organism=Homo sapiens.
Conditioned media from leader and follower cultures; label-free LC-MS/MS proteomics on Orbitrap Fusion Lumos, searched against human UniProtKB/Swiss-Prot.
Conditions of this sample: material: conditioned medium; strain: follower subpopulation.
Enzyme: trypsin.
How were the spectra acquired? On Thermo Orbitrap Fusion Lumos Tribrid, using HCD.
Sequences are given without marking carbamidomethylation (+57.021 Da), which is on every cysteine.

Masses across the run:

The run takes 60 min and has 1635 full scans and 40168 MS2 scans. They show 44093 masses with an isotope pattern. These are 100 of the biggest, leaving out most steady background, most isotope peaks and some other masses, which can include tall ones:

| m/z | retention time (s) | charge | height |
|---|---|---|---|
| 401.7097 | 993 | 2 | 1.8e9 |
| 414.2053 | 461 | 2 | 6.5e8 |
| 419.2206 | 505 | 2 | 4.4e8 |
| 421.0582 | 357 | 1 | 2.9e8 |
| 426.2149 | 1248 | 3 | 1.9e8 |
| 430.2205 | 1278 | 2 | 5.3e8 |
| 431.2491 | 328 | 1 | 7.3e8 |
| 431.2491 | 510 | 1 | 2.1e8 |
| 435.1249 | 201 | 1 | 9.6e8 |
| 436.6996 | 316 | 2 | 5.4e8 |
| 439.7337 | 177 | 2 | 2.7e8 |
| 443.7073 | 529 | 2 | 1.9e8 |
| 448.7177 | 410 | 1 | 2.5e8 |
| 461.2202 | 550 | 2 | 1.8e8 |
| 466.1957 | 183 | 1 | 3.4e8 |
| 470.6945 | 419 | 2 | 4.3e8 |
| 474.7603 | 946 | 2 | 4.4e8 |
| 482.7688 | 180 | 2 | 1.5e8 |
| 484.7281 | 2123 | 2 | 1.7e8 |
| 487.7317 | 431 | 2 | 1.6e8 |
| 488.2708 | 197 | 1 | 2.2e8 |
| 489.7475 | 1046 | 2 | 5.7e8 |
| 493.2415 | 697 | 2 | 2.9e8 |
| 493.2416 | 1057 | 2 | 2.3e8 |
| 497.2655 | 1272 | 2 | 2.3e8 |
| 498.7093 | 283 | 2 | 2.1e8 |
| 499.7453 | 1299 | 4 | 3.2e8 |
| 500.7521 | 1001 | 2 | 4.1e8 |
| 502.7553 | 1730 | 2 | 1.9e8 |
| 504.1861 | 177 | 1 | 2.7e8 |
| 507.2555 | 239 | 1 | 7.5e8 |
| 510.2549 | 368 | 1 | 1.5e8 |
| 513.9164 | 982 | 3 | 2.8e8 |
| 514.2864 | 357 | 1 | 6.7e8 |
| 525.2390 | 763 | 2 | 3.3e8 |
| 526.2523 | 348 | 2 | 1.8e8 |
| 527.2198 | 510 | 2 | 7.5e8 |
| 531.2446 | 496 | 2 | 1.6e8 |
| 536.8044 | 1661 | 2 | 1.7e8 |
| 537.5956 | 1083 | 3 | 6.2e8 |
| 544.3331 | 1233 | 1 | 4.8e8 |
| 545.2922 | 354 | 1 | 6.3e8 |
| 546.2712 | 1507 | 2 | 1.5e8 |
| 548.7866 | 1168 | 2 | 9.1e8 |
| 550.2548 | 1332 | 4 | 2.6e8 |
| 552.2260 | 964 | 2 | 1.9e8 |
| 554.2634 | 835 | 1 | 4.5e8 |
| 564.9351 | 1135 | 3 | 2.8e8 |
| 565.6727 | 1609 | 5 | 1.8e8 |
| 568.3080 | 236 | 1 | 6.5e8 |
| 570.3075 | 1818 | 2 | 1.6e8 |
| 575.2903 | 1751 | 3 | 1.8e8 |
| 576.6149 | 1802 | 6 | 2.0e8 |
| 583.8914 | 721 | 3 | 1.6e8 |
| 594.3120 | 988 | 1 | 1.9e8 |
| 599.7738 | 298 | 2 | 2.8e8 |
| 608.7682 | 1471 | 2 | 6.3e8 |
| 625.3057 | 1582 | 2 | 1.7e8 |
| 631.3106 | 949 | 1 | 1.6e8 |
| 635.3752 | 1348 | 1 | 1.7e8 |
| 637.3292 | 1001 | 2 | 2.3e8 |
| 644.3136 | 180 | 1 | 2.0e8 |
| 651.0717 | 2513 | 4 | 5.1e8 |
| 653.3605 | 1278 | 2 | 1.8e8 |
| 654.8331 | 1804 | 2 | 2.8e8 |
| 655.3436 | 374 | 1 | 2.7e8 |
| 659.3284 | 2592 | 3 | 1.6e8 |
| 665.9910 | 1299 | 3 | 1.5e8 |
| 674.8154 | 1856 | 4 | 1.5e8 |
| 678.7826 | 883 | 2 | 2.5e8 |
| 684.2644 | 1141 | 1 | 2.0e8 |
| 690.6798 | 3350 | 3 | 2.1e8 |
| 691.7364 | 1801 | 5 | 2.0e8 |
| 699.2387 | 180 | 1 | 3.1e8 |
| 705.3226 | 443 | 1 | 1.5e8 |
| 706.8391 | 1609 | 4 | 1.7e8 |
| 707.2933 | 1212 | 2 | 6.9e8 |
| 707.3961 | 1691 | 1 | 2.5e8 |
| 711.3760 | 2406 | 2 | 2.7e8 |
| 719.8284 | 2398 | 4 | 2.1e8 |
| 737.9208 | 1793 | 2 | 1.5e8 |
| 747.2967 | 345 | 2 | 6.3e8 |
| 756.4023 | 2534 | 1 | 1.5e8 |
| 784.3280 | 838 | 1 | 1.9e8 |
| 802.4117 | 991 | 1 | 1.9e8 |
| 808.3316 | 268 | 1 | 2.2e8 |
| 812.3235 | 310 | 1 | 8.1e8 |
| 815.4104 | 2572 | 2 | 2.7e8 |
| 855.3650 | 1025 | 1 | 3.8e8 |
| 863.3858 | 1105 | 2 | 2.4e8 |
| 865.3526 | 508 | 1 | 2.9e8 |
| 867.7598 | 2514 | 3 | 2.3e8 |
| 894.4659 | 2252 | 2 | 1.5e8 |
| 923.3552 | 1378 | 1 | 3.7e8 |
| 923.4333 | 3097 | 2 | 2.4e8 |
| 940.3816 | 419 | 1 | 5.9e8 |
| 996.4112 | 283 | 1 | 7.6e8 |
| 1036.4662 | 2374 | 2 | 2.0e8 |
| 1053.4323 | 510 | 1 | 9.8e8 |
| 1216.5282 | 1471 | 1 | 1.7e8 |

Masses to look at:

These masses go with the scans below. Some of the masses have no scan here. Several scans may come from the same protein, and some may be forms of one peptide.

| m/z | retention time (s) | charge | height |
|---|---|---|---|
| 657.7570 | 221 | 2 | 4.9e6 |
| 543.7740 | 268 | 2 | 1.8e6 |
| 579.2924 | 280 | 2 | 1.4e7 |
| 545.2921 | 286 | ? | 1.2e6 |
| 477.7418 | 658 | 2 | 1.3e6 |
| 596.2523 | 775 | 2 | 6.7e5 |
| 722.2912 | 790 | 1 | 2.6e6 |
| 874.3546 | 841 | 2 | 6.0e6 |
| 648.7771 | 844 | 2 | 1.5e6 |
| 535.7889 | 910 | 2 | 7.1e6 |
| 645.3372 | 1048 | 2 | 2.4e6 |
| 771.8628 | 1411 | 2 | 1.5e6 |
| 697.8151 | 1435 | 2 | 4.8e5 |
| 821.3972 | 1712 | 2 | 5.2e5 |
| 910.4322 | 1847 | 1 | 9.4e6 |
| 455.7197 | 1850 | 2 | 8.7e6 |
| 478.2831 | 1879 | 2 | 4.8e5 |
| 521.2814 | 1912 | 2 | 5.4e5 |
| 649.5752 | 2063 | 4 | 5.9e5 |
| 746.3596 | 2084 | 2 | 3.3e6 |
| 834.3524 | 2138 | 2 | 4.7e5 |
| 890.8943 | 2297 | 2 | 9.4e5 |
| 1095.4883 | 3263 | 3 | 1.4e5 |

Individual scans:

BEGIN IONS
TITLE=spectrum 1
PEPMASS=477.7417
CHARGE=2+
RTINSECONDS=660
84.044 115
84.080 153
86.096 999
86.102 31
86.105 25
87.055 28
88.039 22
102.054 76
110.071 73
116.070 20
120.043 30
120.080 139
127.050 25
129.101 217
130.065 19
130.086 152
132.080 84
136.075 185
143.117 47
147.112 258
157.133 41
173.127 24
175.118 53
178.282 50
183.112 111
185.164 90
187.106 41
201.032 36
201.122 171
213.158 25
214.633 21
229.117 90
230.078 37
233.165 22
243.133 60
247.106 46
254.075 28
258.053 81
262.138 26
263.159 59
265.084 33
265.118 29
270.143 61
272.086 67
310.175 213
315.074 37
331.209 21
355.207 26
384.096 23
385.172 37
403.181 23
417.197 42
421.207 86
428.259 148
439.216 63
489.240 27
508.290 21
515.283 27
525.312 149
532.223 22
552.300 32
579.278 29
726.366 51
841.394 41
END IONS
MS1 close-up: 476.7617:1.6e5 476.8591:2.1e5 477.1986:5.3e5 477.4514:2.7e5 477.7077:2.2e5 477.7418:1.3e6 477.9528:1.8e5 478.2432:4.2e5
Interpretation: LDSSLEYK
Posterior probability: 99%
Protein: T-complex protein 1 subunit gamma (CCT3, P49368)
Matched peaks:
y1	147.112
y2	310.175
y3	439.216
y4	552.300
y6	726.366
y7	841.394
b2	229.117
b4	403.181
y1-H2O	129.101
y1-NH3	130.086
y3-H2O	421.207
b4-H2O	385.172
a2	201.122
int LE	243.133
int SSLE	417.197
imm. E-H2O	84.044
imm. K-NH3	84.080
imm. L/I	86.096
imm. D	88.039
imm. E	102.054
imm. Y	136.075

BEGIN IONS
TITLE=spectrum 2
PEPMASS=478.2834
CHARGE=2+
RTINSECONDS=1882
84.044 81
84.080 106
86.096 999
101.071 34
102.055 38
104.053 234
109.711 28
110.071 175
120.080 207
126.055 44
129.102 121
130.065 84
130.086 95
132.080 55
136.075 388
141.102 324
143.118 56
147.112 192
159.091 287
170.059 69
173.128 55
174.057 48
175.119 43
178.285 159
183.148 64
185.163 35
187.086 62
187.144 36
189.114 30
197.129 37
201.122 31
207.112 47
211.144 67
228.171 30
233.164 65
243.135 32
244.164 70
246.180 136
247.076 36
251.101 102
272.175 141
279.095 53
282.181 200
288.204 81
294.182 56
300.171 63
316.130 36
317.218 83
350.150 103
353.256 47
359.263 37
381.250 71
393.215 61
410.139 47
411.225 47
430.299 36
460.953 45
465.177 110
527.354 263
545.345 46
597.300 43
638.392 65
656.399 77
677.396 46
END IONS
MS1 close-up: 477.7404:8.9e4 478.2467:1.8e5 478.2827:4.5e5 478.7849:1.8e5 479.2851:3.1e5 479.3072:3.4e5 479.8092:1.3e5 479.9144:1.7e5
Interpretation: IWEPLAVK
Posterior probability: 99%
Protein: T-complex protein 1 subunit gamma (CCT3, P49368)
Matched peaks:
y1	147.112
y2	246.180
y3	317.218
y4	430.299
y5	527.354
y6	656.399
b2	300.171
y1-H2O	129.102
y1-NH3	130.086
y2-H2O	228.171
y6-H2O	638.392
a2	272.175
int PLA	282.181
int PLAV	381.250
int EPLA	411.225
imm. E-H2O	84.044
imm. K-NH3	84.080
imm. L/I	86.096
imm. E	102.055
imm. W	159.091

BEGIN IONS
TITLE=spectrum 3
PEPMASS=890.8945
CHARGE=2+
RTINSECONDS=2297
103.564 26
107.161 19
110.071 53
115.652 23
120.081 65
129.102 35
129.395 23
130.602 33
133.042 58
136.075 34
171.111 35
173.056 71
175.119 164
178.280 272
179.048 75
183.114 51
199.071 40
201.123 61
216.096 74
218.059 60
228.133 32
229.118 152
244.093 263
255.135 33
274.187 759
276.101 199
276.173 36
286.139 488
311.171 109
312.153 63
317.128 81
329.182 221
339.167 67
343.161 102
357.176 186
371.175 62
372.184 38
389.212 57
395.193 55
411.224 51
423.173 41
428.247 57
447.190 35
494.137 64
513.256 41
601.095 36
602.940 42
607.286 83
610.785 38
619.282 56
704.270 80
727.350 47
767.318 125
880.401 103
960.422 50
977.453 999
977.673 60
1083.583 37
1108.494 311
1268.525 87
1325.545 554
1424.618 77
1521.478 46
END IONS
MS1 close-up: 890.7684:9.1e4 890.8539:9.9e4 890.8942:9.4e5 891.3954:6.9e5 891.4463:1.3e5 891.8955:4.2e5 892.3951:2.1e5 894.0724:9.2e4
Interpretation: LDGAVGCMPLCSMDVR
Posterior probability: 99%
Protein: CCN family member 2 (CCN2, P29279)
Matched peaks:
y1	175.119
y2	274.187
y3	389.212
y5	607.286
y6	767.318
y7	880.401
y8	977.453
y9	1108.494
y10	1268.525
y11	1325.545
y12	1424.618
b2	229.118
b3	286.139
b4	357.176
y3-NH3	372.184
y8-NH3	960.422
b4-H2O	339.167
a2	201.123
a4	329.182
int AV	171.111
int DG	173.056
int GC	218.059
int GAV	228.133
int DGA	244.093
int VGC	317.128
int DGAV	343.161
int PLC	371.175
int CSMD	494.137
int PLCSMD	704.270
imm. C(cam)	133.042

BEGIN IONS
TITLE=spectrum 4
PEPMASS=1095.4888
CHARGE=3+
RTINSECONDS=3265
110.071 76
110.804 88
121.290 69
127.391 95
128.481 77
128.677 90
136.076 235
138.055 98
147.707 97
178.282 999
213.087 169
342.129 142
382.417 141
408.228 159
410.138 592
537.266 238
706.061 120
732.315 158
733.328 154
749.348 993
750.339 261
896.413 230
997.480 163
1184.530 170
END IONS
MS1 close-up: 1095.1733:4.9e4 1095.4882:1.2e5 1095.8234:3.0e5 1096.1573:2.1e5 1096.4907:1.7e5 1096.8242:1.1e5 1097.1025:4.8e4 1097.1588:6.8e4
Interpretation: DFM[+15.9949]IQGGDITTGDGTGGVSIYGETFPDENFK
Posterior probability: 60%
Runners-up: another sequence or form [40%]
Protein: Peptidyl-prolyl cis-trans isomerase C (PPIC, P45877), if the peptide is right
Matched peaks:
y3	408.228
y4	537.266
y6	749.348
y7	896.413
y8	997.480
b3	410.138
y6-NH3	732.315
int PD	213.087
int PDE	342.129
imm. Y	136.076

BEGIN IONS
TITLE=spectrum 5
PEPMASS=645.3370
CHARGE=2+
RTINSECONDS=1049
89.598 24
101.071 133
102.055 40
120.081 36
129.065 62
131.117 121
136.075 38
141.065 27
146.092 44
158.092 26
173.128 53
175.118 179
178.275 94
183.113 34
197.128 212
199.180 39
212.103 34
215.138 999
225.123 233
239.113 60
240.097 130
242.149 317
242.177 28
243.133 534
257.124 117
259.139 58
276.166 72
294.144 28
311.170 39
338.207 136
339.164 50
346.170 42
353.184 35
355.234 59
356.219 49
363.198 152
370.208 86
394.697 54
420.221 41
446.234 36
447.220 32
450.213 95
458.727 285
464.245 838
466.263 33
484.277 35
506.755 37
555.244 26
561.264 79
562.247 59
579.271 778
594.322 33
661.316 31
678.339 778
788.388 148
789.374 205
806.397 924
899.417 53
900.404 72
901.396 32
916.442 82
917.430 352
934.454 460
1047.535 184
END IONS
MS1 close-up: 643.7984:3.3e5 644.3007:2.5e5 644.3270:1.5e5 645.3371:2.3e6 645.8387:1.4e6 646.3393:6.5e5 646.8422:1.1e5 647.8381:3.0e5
Interpretation: ELLQQVDTSTR
Posterior probability: 99%
Protein: Keratin, type II cytoskeletal 1 (KRT1, P04264) (or a close relative), a common contaminant
Matched peaks:
y1	175.118
y2	276.166
y3	363.198
y4	464.245
y5	579.271
y6	678.339
y7	806.397
y8	934.454
y9	1047.535
b2	243.133
b3	356.219
b4	484.277
y1-NH3	158.092
y2-NH3	259.139
y3-NH3	346.170
y4-H2O	446.234
y4-NH3	447.220
y5-H2O	561.264
y5-NH3	562.247
y6-NH3	661.316
y7-H2O	788.388
y7-NH3	789.374
y7-H2O++	394.697
y8-H2O	916.442
y8-NH3	917.430
y8-H2O++	458.727
b2-H2O	225.123
b3-H2O	338.207
b4-H2O	466.263
b5-H2O	594.322
a1	102.055
a2	215.138
int LQ	242.149
int QQ	257.124
int LLQ	355.234
int LQQ	370.208
imm. Q	101.071

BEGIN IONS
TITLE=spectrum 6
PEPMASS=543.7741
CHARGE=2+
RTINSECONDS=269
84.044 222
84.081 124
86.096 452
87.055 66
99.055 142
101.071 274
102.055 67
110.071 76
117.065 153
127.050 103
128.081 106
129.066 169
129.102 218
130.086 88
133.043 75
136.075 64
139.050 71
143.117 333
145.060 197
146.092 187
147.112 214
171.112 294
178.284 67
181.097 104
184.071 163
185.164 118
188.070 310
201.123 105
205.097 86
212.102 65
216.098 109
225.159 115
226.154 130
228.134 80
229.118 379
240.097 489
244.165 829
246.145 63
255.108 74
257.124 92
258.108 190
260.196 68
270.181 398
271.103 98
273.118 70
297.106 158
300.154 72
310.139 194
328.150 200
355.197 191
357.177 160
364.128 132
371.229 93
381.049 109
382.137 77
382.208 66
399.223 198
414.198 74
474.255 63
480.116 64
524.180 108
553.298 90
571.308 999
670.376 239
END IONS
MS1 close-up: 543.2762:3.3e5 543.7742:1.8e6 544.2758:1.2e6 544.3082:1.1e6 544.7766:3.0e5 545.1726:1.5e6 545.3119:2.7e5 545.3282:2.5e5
Interpretation: GSGSQVPTEPK
Posterior probability: 99%
Protein: Syndecan-4 (SDC4, P31431)
Matched peaks:
y1	147.112
y2	244.165
y4	474.255
y5	571.308
y6	670.376
b2	145.060
y1-H2O	129.102
y1-NH3	130.086
y2-H2O	226.154
y3-H2O	355.197
y5-H2O	553.298
b2-H2O	127.050
b3-H2O	184.071
b4-H2O	271.103
a2	117.065
int GSQ-H2O	255.108
int GSQ	273.118
int PTE-H2O	310.139
int PTE	328.150
imm. E-H2O	84.044
imm. K-NH3	84.081
imm. Q	101.071
imm. E	102.055

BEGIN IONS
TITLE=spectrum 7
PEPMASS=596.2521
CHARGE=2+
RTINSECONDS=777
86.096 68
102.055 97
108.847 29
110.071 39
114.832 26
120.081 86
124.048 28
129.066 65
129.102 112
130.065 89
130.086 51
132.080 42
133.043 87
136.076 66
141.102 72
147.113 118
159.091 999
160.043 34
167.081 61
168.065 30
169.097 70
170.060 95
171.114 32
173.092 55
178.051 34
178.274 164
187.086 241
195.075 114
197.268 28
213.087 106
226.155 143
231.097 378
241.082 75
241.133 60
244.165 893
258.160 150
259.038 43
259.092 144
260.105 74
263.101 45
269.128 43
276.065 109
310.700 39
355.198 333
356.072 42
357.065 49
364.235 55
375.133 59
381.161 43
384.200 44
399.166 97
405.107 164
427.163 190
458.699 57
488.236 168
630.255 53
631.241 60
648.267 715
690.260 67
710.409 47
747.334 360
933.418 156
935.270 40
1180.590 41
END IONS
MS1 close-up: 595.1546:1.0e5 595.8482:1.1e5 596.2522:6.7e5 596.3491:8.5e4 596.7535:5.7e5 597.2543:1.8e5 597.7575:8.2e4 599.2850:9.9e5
Interpretation: EEWVCDEPK
Posterior probability: 99%
Protein: CCN family member 2 (CCN2, P29279)
Matched peaks:
y1	147.113
y2	244.165
y4	488.236
y5	648.267
y6	747.334
y7	933.418
b2	259.092
y1-H2O	129.102
y1-NH3	130.086
y2-H2O	226.155
y3-H2O	355.198
y5-H2O	630.255
y5-NH3	631.241
y7-NH3++	458.699
b2-H2O	241.082
b3-H2O	427.163
a1	102.055
a2	231.097
int VC	260.105
int CD	276.065
int VCD	375.133
int CDE	405.107
imm. C(cam)	133.043
imm. W	159.091

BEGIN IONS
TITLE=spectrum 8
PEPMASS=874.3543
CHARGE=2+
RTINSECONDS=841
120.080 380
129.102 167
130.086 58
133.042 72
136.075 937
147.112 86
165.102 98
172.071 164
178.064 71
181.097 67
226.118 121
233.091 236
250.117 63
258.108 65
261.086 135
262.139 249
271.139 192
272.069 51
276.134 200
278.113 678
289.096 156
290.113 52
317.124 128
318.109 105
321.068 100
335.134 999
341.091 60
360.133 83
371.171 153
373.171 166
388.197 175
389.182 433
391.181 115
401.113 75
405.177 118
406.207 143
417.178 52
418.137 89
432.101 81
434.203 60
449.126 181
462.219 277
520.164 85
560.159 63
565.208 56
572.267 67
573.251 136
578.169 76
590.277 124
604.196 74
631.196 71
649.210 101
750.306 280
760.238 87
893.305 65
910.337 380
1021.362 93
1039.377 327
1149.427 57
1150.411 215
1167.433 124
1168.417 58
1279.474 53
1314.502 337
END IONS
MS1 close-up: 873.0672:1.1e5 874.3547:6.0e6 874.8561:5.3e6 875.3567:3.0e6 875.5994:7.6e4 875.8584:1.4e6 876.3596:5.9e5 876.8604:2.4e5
Interpretation: YNGVFQECCQAEDK
Posterior probability: 99%
Protein: Albumin (ALB, P02769, Bos taurus), a common contaminant
Matched peaks:
y1	147.112
y2	262.139
y3	391.181
y4	462.219
y5	590.277
y6	750.306
y7	910.337
y8	1039.377
y9	1167.433
y10	1314.502
b2	278.113
b3	335.134
b4	434.203
y1-H2O	129.102
y1-NH3	130.086
y3-H2O	373.171
y5-H2O	572.267
y5-NH3	573.251
y7-NH3	893.305
y8-H2O	1021.362
y9-H2O	1149.427
y9-NH3	1150.411
b2-NH3	261.086
b3-H2O	317.124
b3-NH3	318.109
b4-NH3	417.178
a2	250.117
a4	406.207
int NG	172.071
int QE	258.108
int NGV	271.139
int FQ	276.134
int CQ	289.096
int CC	321.068
int CQA	360.133
int FQE	405.177
int QEC	418.137
int CCQ	449.126
int CCQA	520.164
int FQEC	565.208
int QECC	578.169
imm. F	120.080
imm. C(cam)	133.042
imm. Y	136.075

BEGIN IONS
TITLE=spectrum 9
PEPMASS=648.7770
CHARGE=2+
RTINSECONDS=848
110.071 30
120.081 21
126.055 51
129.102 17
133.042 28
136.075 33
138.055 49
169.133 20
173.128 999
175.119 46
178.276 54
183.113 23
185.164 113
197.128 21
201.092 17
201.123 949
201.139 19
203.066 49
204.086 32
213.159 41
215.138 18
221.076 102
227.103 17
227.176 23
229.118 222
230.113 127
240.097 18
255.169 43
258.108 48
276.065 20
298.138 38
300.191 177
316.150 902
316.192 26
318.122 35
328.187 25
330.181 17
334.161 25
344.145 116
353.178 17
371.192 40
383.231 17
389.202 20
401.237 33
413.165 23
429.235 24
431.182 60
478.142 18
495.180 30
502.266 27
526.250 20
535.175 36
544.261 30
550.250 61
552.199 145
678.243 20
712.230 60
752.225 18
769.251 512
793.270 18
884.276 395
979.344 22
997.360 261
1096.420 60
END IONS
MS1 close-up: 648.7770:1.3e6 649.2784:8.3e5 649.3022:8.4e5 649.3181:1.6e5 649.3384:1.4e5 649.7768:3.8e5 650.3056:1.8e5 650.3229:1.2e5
Interpretation: SLVLDGCGCCR
Posterior probability: 99%
Protein: CCN family member 2 (CCN2, P29279)
Matched peaks:
y1	175.119
y3	495.180
y4	552.199
y5	712.230
y6	769.251
y7	884.276
y8	997.360
y9	1096.420
b2	201.123
b3	300.191
y2-NH3	318.122
y4-NH3	535.175
y6-NH3	752.225
y8-H2O	979.344
b2-H2O	183.113
a2	173.128
int LV-CO	185.164
int LV	213.159
int LD	229.118
int VLD	328.187
imm. C(cam)	133.042

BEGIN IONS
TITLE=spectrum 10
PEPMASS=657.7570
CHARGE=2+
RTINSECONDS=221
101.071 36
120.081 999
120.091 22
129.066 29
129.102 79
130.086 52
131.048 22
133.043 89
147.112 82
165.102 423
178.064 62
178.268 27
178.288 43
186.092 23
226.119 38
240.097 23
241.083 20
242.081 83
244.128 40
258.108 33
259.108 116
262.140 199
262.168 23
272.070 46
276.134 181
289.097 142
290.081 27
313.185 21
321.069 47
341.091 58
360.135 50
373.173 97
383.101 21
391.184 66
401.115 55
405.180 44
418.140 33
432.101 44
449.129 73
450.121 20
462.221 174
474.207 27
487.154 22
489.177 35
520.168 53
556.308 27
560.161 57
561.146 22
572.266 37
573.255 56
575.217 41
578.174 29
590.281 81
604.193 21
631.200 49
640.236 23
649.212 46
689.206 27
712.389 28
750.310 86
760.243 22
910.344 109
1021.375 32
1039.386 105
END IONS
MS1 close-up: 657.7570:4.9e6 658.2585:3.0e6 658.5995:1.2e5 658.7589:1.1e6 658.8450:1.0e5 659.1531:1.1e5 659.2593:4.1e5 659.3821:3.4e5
Relative to scan 8, this peptide measures about 433.19 Da lighter. Shared peaks include that scan's y1, y2, y3, y4, y5, y6, y7 and y8.
Interpretation: FQECCQAEDK
Posterior probability: 99%
Protein: Albumin (ALB, P02769, Bos taurus), a common contaminant
Matched peaks:
y1	147.112
y2	262.140
y3	391.184
y4	462.221
y5	590.281
y6	750.310
y7	910.344
y8	1039.386
b2	276.134
b3	405.180
y1-H2O	129.102
y1-NH3	130.086
y2-H2O	244.128
y3-H2O	373.173
y5-H2O	572.266
y5-NH3	573.255
y8-H2O	1021.375
y9-H2O++	575.217
b2-NH3	259.108
int QE-H2O	240.097
int QE	258.108
int EC-H2O	272.070
int CQ	289.097
int EC	290.081
int CC	321.069
int CQA	360.135
int QEC	418.140
int CCQ	449.129
int CQAE	489.177
int CCQA	520.168
int QECC	578.174
imm. Q	101.071
imm. F	120.081
imm. C(cam)	133.043

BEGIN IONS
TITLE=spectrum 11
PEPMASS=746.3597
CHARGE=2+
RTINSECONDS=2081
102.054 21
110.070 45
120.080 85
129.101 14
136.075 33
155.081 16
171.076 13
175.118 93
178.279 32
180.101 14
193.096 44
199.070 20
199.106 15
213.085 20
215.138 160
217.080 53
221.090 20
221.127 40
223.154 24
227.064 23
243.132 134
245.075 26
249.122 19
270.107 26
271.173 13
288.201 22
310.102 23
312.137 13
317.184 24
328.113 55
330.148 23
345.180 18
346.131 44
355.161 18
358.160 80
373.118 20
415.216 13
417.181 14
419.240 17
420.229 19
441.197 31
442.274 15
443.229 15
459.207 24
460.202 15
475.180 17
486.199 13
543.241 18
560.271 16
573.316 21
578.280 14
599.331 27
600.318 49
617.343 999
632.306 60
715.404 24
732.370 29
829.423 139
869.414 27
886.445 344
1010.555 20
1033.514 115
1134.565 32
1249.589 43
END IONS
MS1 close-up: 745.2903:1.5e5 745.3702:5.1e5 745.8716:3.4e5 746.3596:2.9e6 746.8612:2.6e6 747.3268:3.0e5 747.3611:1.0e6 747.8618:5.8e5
Interpretation: LEDTFGPDPTMIR
Posterior probability: 99%
Protein: CCN family member 2 (CCN2, P29279)
Matched peaks:
y1	175.118
y2	288.201
y3	419.240
y5	617.343
y6	732.370
y7	829.423
y7++	415.216
y8	886.445
y9	1033.514
y10	1134.565
y11	1249.589
b2	243.132
b3	358.160
b4	459.207
y2-NH3	271.173
y5-H2O	599.331
y5-NH3	600.318
y8-NH3	869.414
b4-H2O	441.197
a2	215.138
int GP	155.081
int DT-H2O	199.070
int PT	199.106
int PD	213.085
int DT	217.080
int TF-CO	221.127
int ED-H2O	227.064
int ED	245.075
int TF	249.122
int GPD	270.107
int PTM-H2O	312.137
int PTM	330.148
int PTMI	443.229
imm. E	102.054
imm. F	120.080

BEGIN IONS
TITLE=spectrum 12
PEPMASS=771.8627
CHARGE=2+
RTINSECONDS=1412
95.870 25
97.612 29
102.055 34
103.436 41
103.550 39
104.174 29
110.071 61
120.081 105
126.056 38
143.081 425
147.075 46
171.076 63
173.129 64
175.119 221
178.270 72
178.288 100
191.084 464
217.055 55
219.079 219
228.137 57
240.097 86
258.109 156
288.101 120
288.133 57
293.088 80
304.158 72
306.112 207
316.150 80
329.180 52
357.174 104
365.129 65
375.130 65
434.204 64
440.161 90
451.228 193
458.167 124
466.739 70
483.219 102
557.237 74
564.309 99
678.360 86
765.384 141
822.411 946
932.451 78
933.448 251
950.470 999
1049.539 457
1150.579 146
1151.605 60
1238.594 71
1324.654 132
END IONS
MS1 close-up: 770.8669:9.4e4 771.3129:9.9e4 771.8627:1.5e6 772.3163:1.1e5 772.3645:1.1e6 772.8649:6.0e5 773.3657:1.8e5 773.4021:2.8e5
Interpretation: SMSSTVQGSNIFER
Posterior probability: 99%
Protein: Syndecan-4 (SDC4, P31431)
Matched peaks:
y1	175.119
y2	304.158
y3	451.228
y4	564.309
y5	678.360
y6	765.384
y7	822.411
y8	950.470
y9	1049.539
y10	1150.579
y12	1324.654
b2	219.079
b3	306.112
y3-NH3	434.204
y8-H2O	932.451
y8-NH3	933.448
y8-H2O++	466.739
b3-H2O	288.101
b4-H2O	375.130
a2	191.084
int TVQ	329.180
imm. E	102.055
imm. F	120.081

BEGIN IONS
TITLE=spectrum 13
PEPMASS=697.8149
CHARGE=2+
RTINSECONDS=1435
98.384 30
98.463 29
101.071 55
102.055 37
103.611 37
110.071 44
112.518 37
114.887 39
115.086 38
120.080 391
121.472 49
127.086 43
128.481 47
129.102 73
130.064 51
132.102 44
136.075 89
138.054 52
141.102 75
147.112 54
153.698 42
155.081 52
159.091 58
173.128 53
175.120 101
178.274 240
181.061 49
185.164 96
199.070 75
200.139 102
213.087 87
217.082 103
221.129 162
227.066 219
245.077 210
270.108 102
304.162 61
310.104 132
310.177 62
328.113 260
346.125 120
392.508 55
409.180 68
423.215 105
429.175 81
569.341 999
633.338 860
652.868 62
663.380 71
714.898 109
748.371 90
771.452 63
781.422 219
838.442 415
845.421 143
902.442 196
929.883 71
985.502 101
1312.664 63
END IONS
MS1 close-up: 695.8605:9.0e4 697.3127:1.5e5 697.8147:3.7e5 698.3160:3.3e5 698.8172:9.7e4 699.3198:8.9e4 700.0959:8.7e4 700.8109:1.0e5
Interpretation: EDTFGPDPTM[+15.9949]IR
Posterior probability: 95%
Protein: CCN family member 2 (CCN2, P29279)
Matched peaks:
y1	175.120
y5	633.338
y6	748.371
y7	845.421
y7++	423.215
y8	902.442
b2	245.077
b3	346.125
y5-CH4SO	569.341
y7-CH4SO	781.422
y8-CH4SO	838.442
b2-H2O	227.066
b3-H2O	328.113
a1	102.055
a2	217.082
int GPD	270.108
imm. F	120.080

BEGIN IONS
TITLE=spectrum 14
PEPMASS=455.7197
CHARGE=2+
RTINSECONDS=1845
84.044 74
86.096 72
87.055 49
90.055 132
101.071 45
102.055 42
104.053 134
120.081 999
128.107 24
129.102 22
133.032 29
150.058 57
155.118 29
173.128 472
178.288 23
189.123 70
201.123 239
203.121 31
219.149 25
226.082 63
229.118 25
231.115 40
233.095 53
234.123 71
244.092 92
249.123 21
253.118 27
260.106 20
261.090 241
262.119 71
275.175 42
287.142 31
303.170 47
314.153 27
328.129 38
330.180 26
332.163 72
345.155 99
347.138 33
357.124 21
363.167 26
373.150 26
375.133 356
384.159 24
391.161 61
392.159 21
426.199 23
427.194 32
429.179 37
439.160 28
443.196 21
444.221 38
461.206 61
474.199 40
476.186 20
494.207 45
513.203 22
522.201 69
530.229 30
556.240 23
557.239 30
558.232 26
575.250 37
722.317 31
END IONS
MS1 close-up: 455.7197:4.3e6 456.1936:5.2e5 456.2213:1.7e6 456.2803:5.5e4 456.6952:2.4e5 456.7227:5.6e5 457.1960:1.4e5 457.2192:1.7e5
Interpretation: TVMENFVA
Posterior probability: 99%
Protein: Albumin (ALB, P02769, Bos taurus), a common contaminant
Matched peaks:
y1	90.055
y2	189.123
b2	201.123
b3	332.163
b4	461.206
b5	575.250
b6	722.317
b3-H2O	314.153
b4-H2O	443.196
b5-H2O	557.239
a2	173.128
int VM-CO	203.121
int EN-H2O	226.082
int VM	231.115
int ME-CO	233.095
int NF-CO	234.123
int EN	244.092
int ME	261.090
int NF	262.119
int MEN-H2O	357.124
int ENF-H2O	373.150
int MEN	375.133
int ENF	391.161
int VMEN	474.199
int MENF	522.201
imm. E-H2O	84.044
imm. N	87.055
imm. E	102.055
imm. M	104.053
imm. F	120.081

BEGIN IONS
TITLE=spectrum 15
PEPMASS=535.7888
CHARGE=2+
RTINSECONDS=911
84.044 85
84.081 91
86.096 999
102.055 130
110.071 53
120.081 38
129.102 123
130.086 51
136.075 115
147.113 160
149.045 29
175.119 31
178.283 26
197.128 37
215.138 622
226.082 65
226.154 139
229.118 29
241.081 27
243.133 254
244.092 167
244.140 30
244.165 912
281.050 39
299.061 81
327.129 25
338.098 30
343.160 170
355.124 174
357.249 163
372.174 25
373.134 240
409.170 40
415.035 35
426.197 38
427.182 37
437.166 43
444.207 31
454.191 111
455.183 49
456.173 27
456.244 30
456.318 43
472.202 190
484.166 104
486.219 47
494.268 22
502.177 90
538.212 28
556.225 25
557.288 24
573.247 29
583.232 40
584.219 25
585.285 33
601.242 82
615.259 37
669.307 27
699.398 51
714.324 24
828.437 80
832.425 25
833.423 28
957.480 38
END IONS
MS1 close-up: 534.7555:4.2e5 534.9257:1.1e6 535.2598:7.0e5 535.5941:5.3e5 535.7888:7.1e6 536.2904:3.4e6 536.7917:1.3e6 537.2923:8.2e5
Interpretation: LEENEVIPK
Posterior probability: 99%
Protein: Syndecan-4 (SDC4, P31431)
Matched peaks:
y1	147.113
y2	244.165
y3	357.249
y4	456.318
y6	699.398
y7	828.437
y8	957.480
b2	243.133
b3	372.174
b4	486.219
b5	615.259
b6	714.324
y1-H2O	129.102
y1-NH3	130.086
y2-H2O	226.154
a2	215.138
int EN-H2O	226.082
int EV	229.118
int EN	244.092
int NEV	343.160
int EEN-H2O	355.124
int EEN	373.134
int NEVI	456.244
int ENEV	472.202
int EENE	502.177
imm. E-H2O	84.044
imm. K-NH3	84.081
imm. L/I	86.096
imm. E	102.055

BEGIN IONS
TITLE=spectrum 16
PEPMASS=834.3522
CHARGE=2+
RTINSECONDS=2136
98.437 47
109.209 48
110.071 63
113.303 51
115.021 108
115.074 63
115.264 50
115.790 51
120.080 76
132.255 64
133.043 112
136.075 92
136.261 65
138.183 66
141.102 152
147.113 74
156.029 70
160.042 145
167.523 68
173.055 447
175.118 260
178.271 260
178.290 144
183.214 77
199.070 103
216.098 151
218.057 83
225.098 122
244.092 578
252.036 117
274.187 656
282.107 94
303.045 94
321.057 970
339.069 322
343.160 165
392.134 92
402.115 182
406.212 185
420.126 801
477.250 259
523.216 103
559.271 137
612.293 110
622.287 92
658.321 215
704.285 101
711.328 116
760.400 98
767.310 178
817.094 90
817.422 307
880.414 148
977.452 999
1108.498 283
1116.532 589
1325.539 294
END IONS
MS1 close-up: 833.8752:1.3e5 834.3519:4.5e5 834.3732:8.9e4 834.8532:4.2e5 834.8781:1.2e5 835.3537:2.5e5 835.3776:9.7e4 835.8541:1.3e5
Relative to scan 3, the neutral mass is about 113.08 Da lighter. Recurring here: that scan's y1, y2, y6, y8, y9 and y11. Moved by the same mass: scan 3's b3 to 173.055 (b2 here), b4 to 244.092 (b3 here).
Interpretation: DGAVGCMPLCSMDVR
Posterior probability: 99%
Protein: CCN family member 2 (CCN2, P29279)
Matched peaks:
y1	175.118
y2	274.187
y6	767.310
y8	977.452
y9	1108.498
y11	1325.539
b2	173.055
b3	244.092
b4	343.160
a3	216.098
imm. C(cam)	133.043

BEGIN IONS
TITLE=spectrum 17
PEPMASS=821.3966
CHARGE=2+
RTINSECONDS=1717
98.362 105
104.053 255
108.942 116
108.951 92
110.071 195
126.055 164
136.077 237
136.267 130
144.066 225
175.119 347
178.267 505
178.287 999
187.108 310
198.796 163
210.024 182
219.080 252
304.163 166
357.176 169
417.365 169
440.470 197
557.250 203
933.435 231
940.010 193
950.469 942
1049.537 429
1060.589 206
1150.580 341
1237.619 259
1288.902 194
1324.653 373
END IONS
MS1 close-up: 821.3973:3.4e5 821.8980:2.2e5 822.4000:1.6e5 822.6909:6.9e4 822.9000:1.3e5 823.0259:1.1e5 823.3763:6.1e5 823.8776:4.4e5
Relative to scan 12, the neutral mass is about 99.07 Da heavier. The peaks in common include scan 12's y1, y2, y8, y9, y10 and y12.
Interpretation: VSMSSTVQGSNIFER
Posterior probability: 99%
Protein: Syndecan-4 (SDC4, P31431)
Matched peaks:
y1	175.119
y2	304.163
y8	950.469
y9	1049.537
y10	1150.580
y11	1237.619
y12	1324.653
b2	187.108
y8-NH3	933.435
int SM	219.080
imm. M	104.053

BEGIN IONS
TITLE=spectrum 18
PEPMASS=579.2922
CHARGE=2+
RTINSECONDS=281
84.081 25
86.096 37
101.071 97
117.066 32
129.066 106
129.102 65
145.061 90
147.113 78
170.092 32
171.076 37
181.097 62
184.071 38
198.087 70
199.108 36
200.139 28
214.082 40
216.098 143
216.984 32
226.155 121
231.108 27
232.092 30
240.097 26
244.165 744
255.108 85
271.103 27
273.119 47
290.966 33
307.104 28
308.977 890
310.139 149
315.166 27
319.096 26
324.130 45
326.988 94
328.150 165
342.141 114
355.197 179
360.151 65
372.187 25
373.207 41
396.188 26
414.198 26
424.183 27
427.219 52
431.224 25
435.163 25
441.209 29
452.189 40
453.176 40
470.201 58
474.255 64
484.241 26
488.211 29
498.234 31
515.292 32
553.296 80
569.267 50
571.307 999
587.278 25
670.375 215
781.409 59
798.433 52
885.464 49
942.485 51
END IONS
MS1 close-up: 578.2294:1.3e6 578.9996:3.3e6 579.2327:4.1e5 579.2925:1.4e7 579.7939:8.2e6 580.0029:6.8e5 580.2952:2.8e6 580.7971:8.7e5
Against scan 6, this peptide measures about 71.04 Da heavier. Shared peaks include that scan's y1, y2, y4, y5 and y6. Shifted by that mass: that scan's b2 to 216.098 (b3 here).
Interpretation: AGSGSQVPTEPK
Posterior probability: 99%
Protein: Syndecan-4 (SDC4, P31431)
Matched peaks:
y1	147.113
y2	244.165
y3	373.207
y4	474.255
y5	571.307
y6	670.375
y7	798.433
y8	885.464
y9	942.485
b2	129.066
b3	216.098
b4	273.119
b5	360.151
b6	488.211
b7	587.278
y1-H2O	129.102
y2-H2O	226.155
y3-H2O	355.197
y5-H2O	553.296
y7-NH3	781.409
b3-H2O	198.087
b4-H2O	255.108
b5-H2O	342.141
b6-H2O	470.201
b7-H2O	569.267
a2	101.071
int GS-CO	117.066
int GS	145.061
int PT-H2O	181.097
int PT	199.108
int SGS-H2O	214.082
int SGS	232.092
int PTE-H2O	310.139
int SQV	315.166
int PTE	328.150
int GSQV	372.187
int VPTE	427.219
imm. K-NH3	84.081

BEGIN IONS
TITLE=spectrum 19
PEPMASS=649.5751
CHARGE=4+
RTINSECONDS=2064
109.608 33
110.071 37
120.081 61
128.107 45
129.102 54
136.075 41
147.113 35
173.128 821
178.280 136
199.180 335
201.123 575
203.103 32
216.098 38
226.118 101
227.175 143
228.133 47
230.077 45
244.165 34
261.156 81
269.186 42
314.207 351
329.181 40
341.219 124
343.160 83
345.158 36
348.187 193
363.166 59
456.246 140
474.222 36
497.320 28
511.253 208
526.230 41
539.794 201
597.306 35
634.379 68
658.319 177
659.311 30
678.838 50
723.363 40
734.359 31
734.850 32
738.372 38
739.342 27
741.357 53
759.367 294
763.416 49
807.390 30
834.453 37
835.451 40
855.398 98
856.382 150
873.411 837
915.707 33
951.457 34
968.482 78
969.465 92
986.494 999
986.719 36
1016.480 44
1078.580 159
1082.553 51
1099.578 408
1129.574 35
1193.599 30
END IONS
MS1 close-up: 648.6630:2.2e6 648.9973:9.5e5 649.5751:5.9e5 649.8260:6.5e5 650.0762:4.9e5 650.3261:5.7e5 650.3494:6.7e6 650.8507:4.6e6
Interpretation: LLNDIPQSTEQYDPFAEHRPPK
Posterior probability: 99%
Protein: Splicing factor 3B subunit 1 (SF3B1, O75533)
Matched peaks:
y1	147.113
y2	244.165
y4	497.320
y5	634.379
y6	763.416
y7	834.453
y9	1078.580
y9++	539.794
y10	1193.599
y10++	597.306
y11++	678.838
y13++	807.390
b2	227.175
b3	341.219
b4	456.246
y1-H2O	129.102
y12-NH3++	734.359
a2	199.180
imm. H	110.071
imm. F	120.081
imm. Y	136.075
y7 M+1	835.451

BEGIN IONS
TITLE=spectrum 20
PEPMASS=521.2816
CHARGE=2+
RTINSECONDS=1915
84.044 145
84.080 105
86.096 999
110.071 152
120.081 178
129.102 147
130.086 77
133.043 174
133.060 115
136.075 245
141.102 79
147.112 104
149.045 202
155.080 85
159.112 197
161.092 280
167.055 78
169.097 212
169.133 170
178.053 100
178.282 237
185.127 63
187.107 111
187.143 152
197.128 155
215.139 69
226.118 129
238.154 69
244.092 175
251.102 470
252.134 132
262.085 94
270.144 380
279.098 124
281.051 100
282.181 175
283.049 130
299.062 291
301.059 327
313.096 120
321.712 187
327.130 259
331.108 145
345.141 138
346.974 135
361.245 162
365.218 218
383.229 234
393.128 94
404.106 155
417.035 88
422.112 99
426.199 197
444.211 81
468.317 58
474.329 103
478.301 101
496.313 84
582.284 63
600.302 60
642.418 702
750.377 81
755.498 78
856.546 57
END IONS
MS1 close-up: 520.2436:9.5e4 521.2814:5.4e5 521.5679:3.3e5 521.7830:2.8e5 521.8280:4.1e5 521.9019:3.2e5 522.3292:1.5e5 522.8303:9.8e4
Interpretation: DQTVVGPALAA
Posterior probability: 99%
Protein: CCN family member 2 (CCN2, P29279)
Matched peaks:
y2	161.092
b2	244.092
b3	345.141
b4	444.211
b6	600.302
b3-H2O	327.130
b4-H2O	426.199
b6-H2O	582.284
b8-H2O	750.377
int GPA	226.118
int PAL	282.181
imm. Q-NH3	84.044
imm. L/I	86.096

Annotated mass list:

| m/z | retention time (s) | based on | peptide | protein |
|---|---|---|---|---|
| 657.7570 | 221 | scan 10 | FQECCQAEDK | ALB of Bos taurus, a contaminant |
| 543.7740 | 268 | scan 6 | GSGSQVPTEPK | SDC4 |
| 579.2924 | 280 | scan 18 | AGSGSQVPTEPK | SDC4 |
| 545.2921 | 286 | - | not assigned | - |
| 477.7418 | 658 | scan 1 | LDSSLEYK | CCT3 |
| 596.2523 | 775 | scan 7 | EEWVCDEPK | CCN2 |
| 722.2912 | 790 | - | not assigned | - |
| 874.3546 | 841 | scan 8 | YNGVFQECCQAEDK | ALB of Bos taurus, a contaminant |
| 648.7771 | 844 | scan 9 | SLVLDGCGCCR | CCN2 |
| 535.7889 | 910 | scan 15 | LEENEVIPK | SDC4 |
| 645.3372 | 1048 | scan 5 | ELLQQVDTSTR | KRT1 (or a close relative), a contaminant |
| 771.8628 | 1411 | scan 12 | SMSSTVQGSNIFER | SDC4 |
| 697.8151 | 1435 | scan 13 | EDTFGPDPTM[+15.9949]IR | CCN2 |
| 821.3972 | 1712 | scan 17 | VSMSSTVQGSNIFER | SDC4 |
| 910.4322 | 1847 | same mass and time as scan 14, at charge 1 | TVMENFVA | ALB of Bos taurus, a contaminant |
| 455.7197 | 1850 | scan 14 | TVMENFVA | ALB of Bos taurus, a contaminant |
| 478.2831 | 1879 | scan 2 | IWEPLAVK | CCT3 |
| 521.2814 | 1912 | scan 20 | DQTVVGPALAA | CCN2 |
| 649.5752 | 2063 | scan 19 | LLNDIPQSTEQYDPFAEHRPPK | SF3B1 |
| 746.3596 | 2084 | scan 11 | LEDTFGPDPTMIR | CCN2 |
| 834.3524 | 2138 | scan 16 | DGAVGCMPLCSMDVR | CCN2 |
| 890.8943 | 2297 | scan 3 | LDGAVGCMPLCSMDVR | CCN2 |
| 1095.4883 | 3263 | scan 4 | DFM[+15.9949]IQGGDITTGDGTGGVSIYGETFPDENFK (uncertain) | PPIC, if the peptide is right |

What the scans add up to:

- Scans 1 and 2: 2 peptides of T-complex protein 1 subunit gamma (CCT3, P49368). These scans cover residues 241-248 and 495-502 of its 545 residues.
- Scans 3, 7, 9, 11, 13, 16 and 20: 7 peptides of CCN family member 2 (CCN2, P29279). These scans cover residues 48-58, 127-142, 162-181 and 184-196 of its 349 residues.
- Scans 6, 12, 15, 17 and 18: 5 peptides of Syndecan-4 (SDC4, P31431). These scans cover residues 93-104, 106-114 and 129-143 of its 198 residues.
- Scans 8, 10 and 14: 3 peptides of Albumin (ALB, P02769, Bos taurus), a common contaminant. These scans cover residues 184-197 and 569-576 of its 607 residues.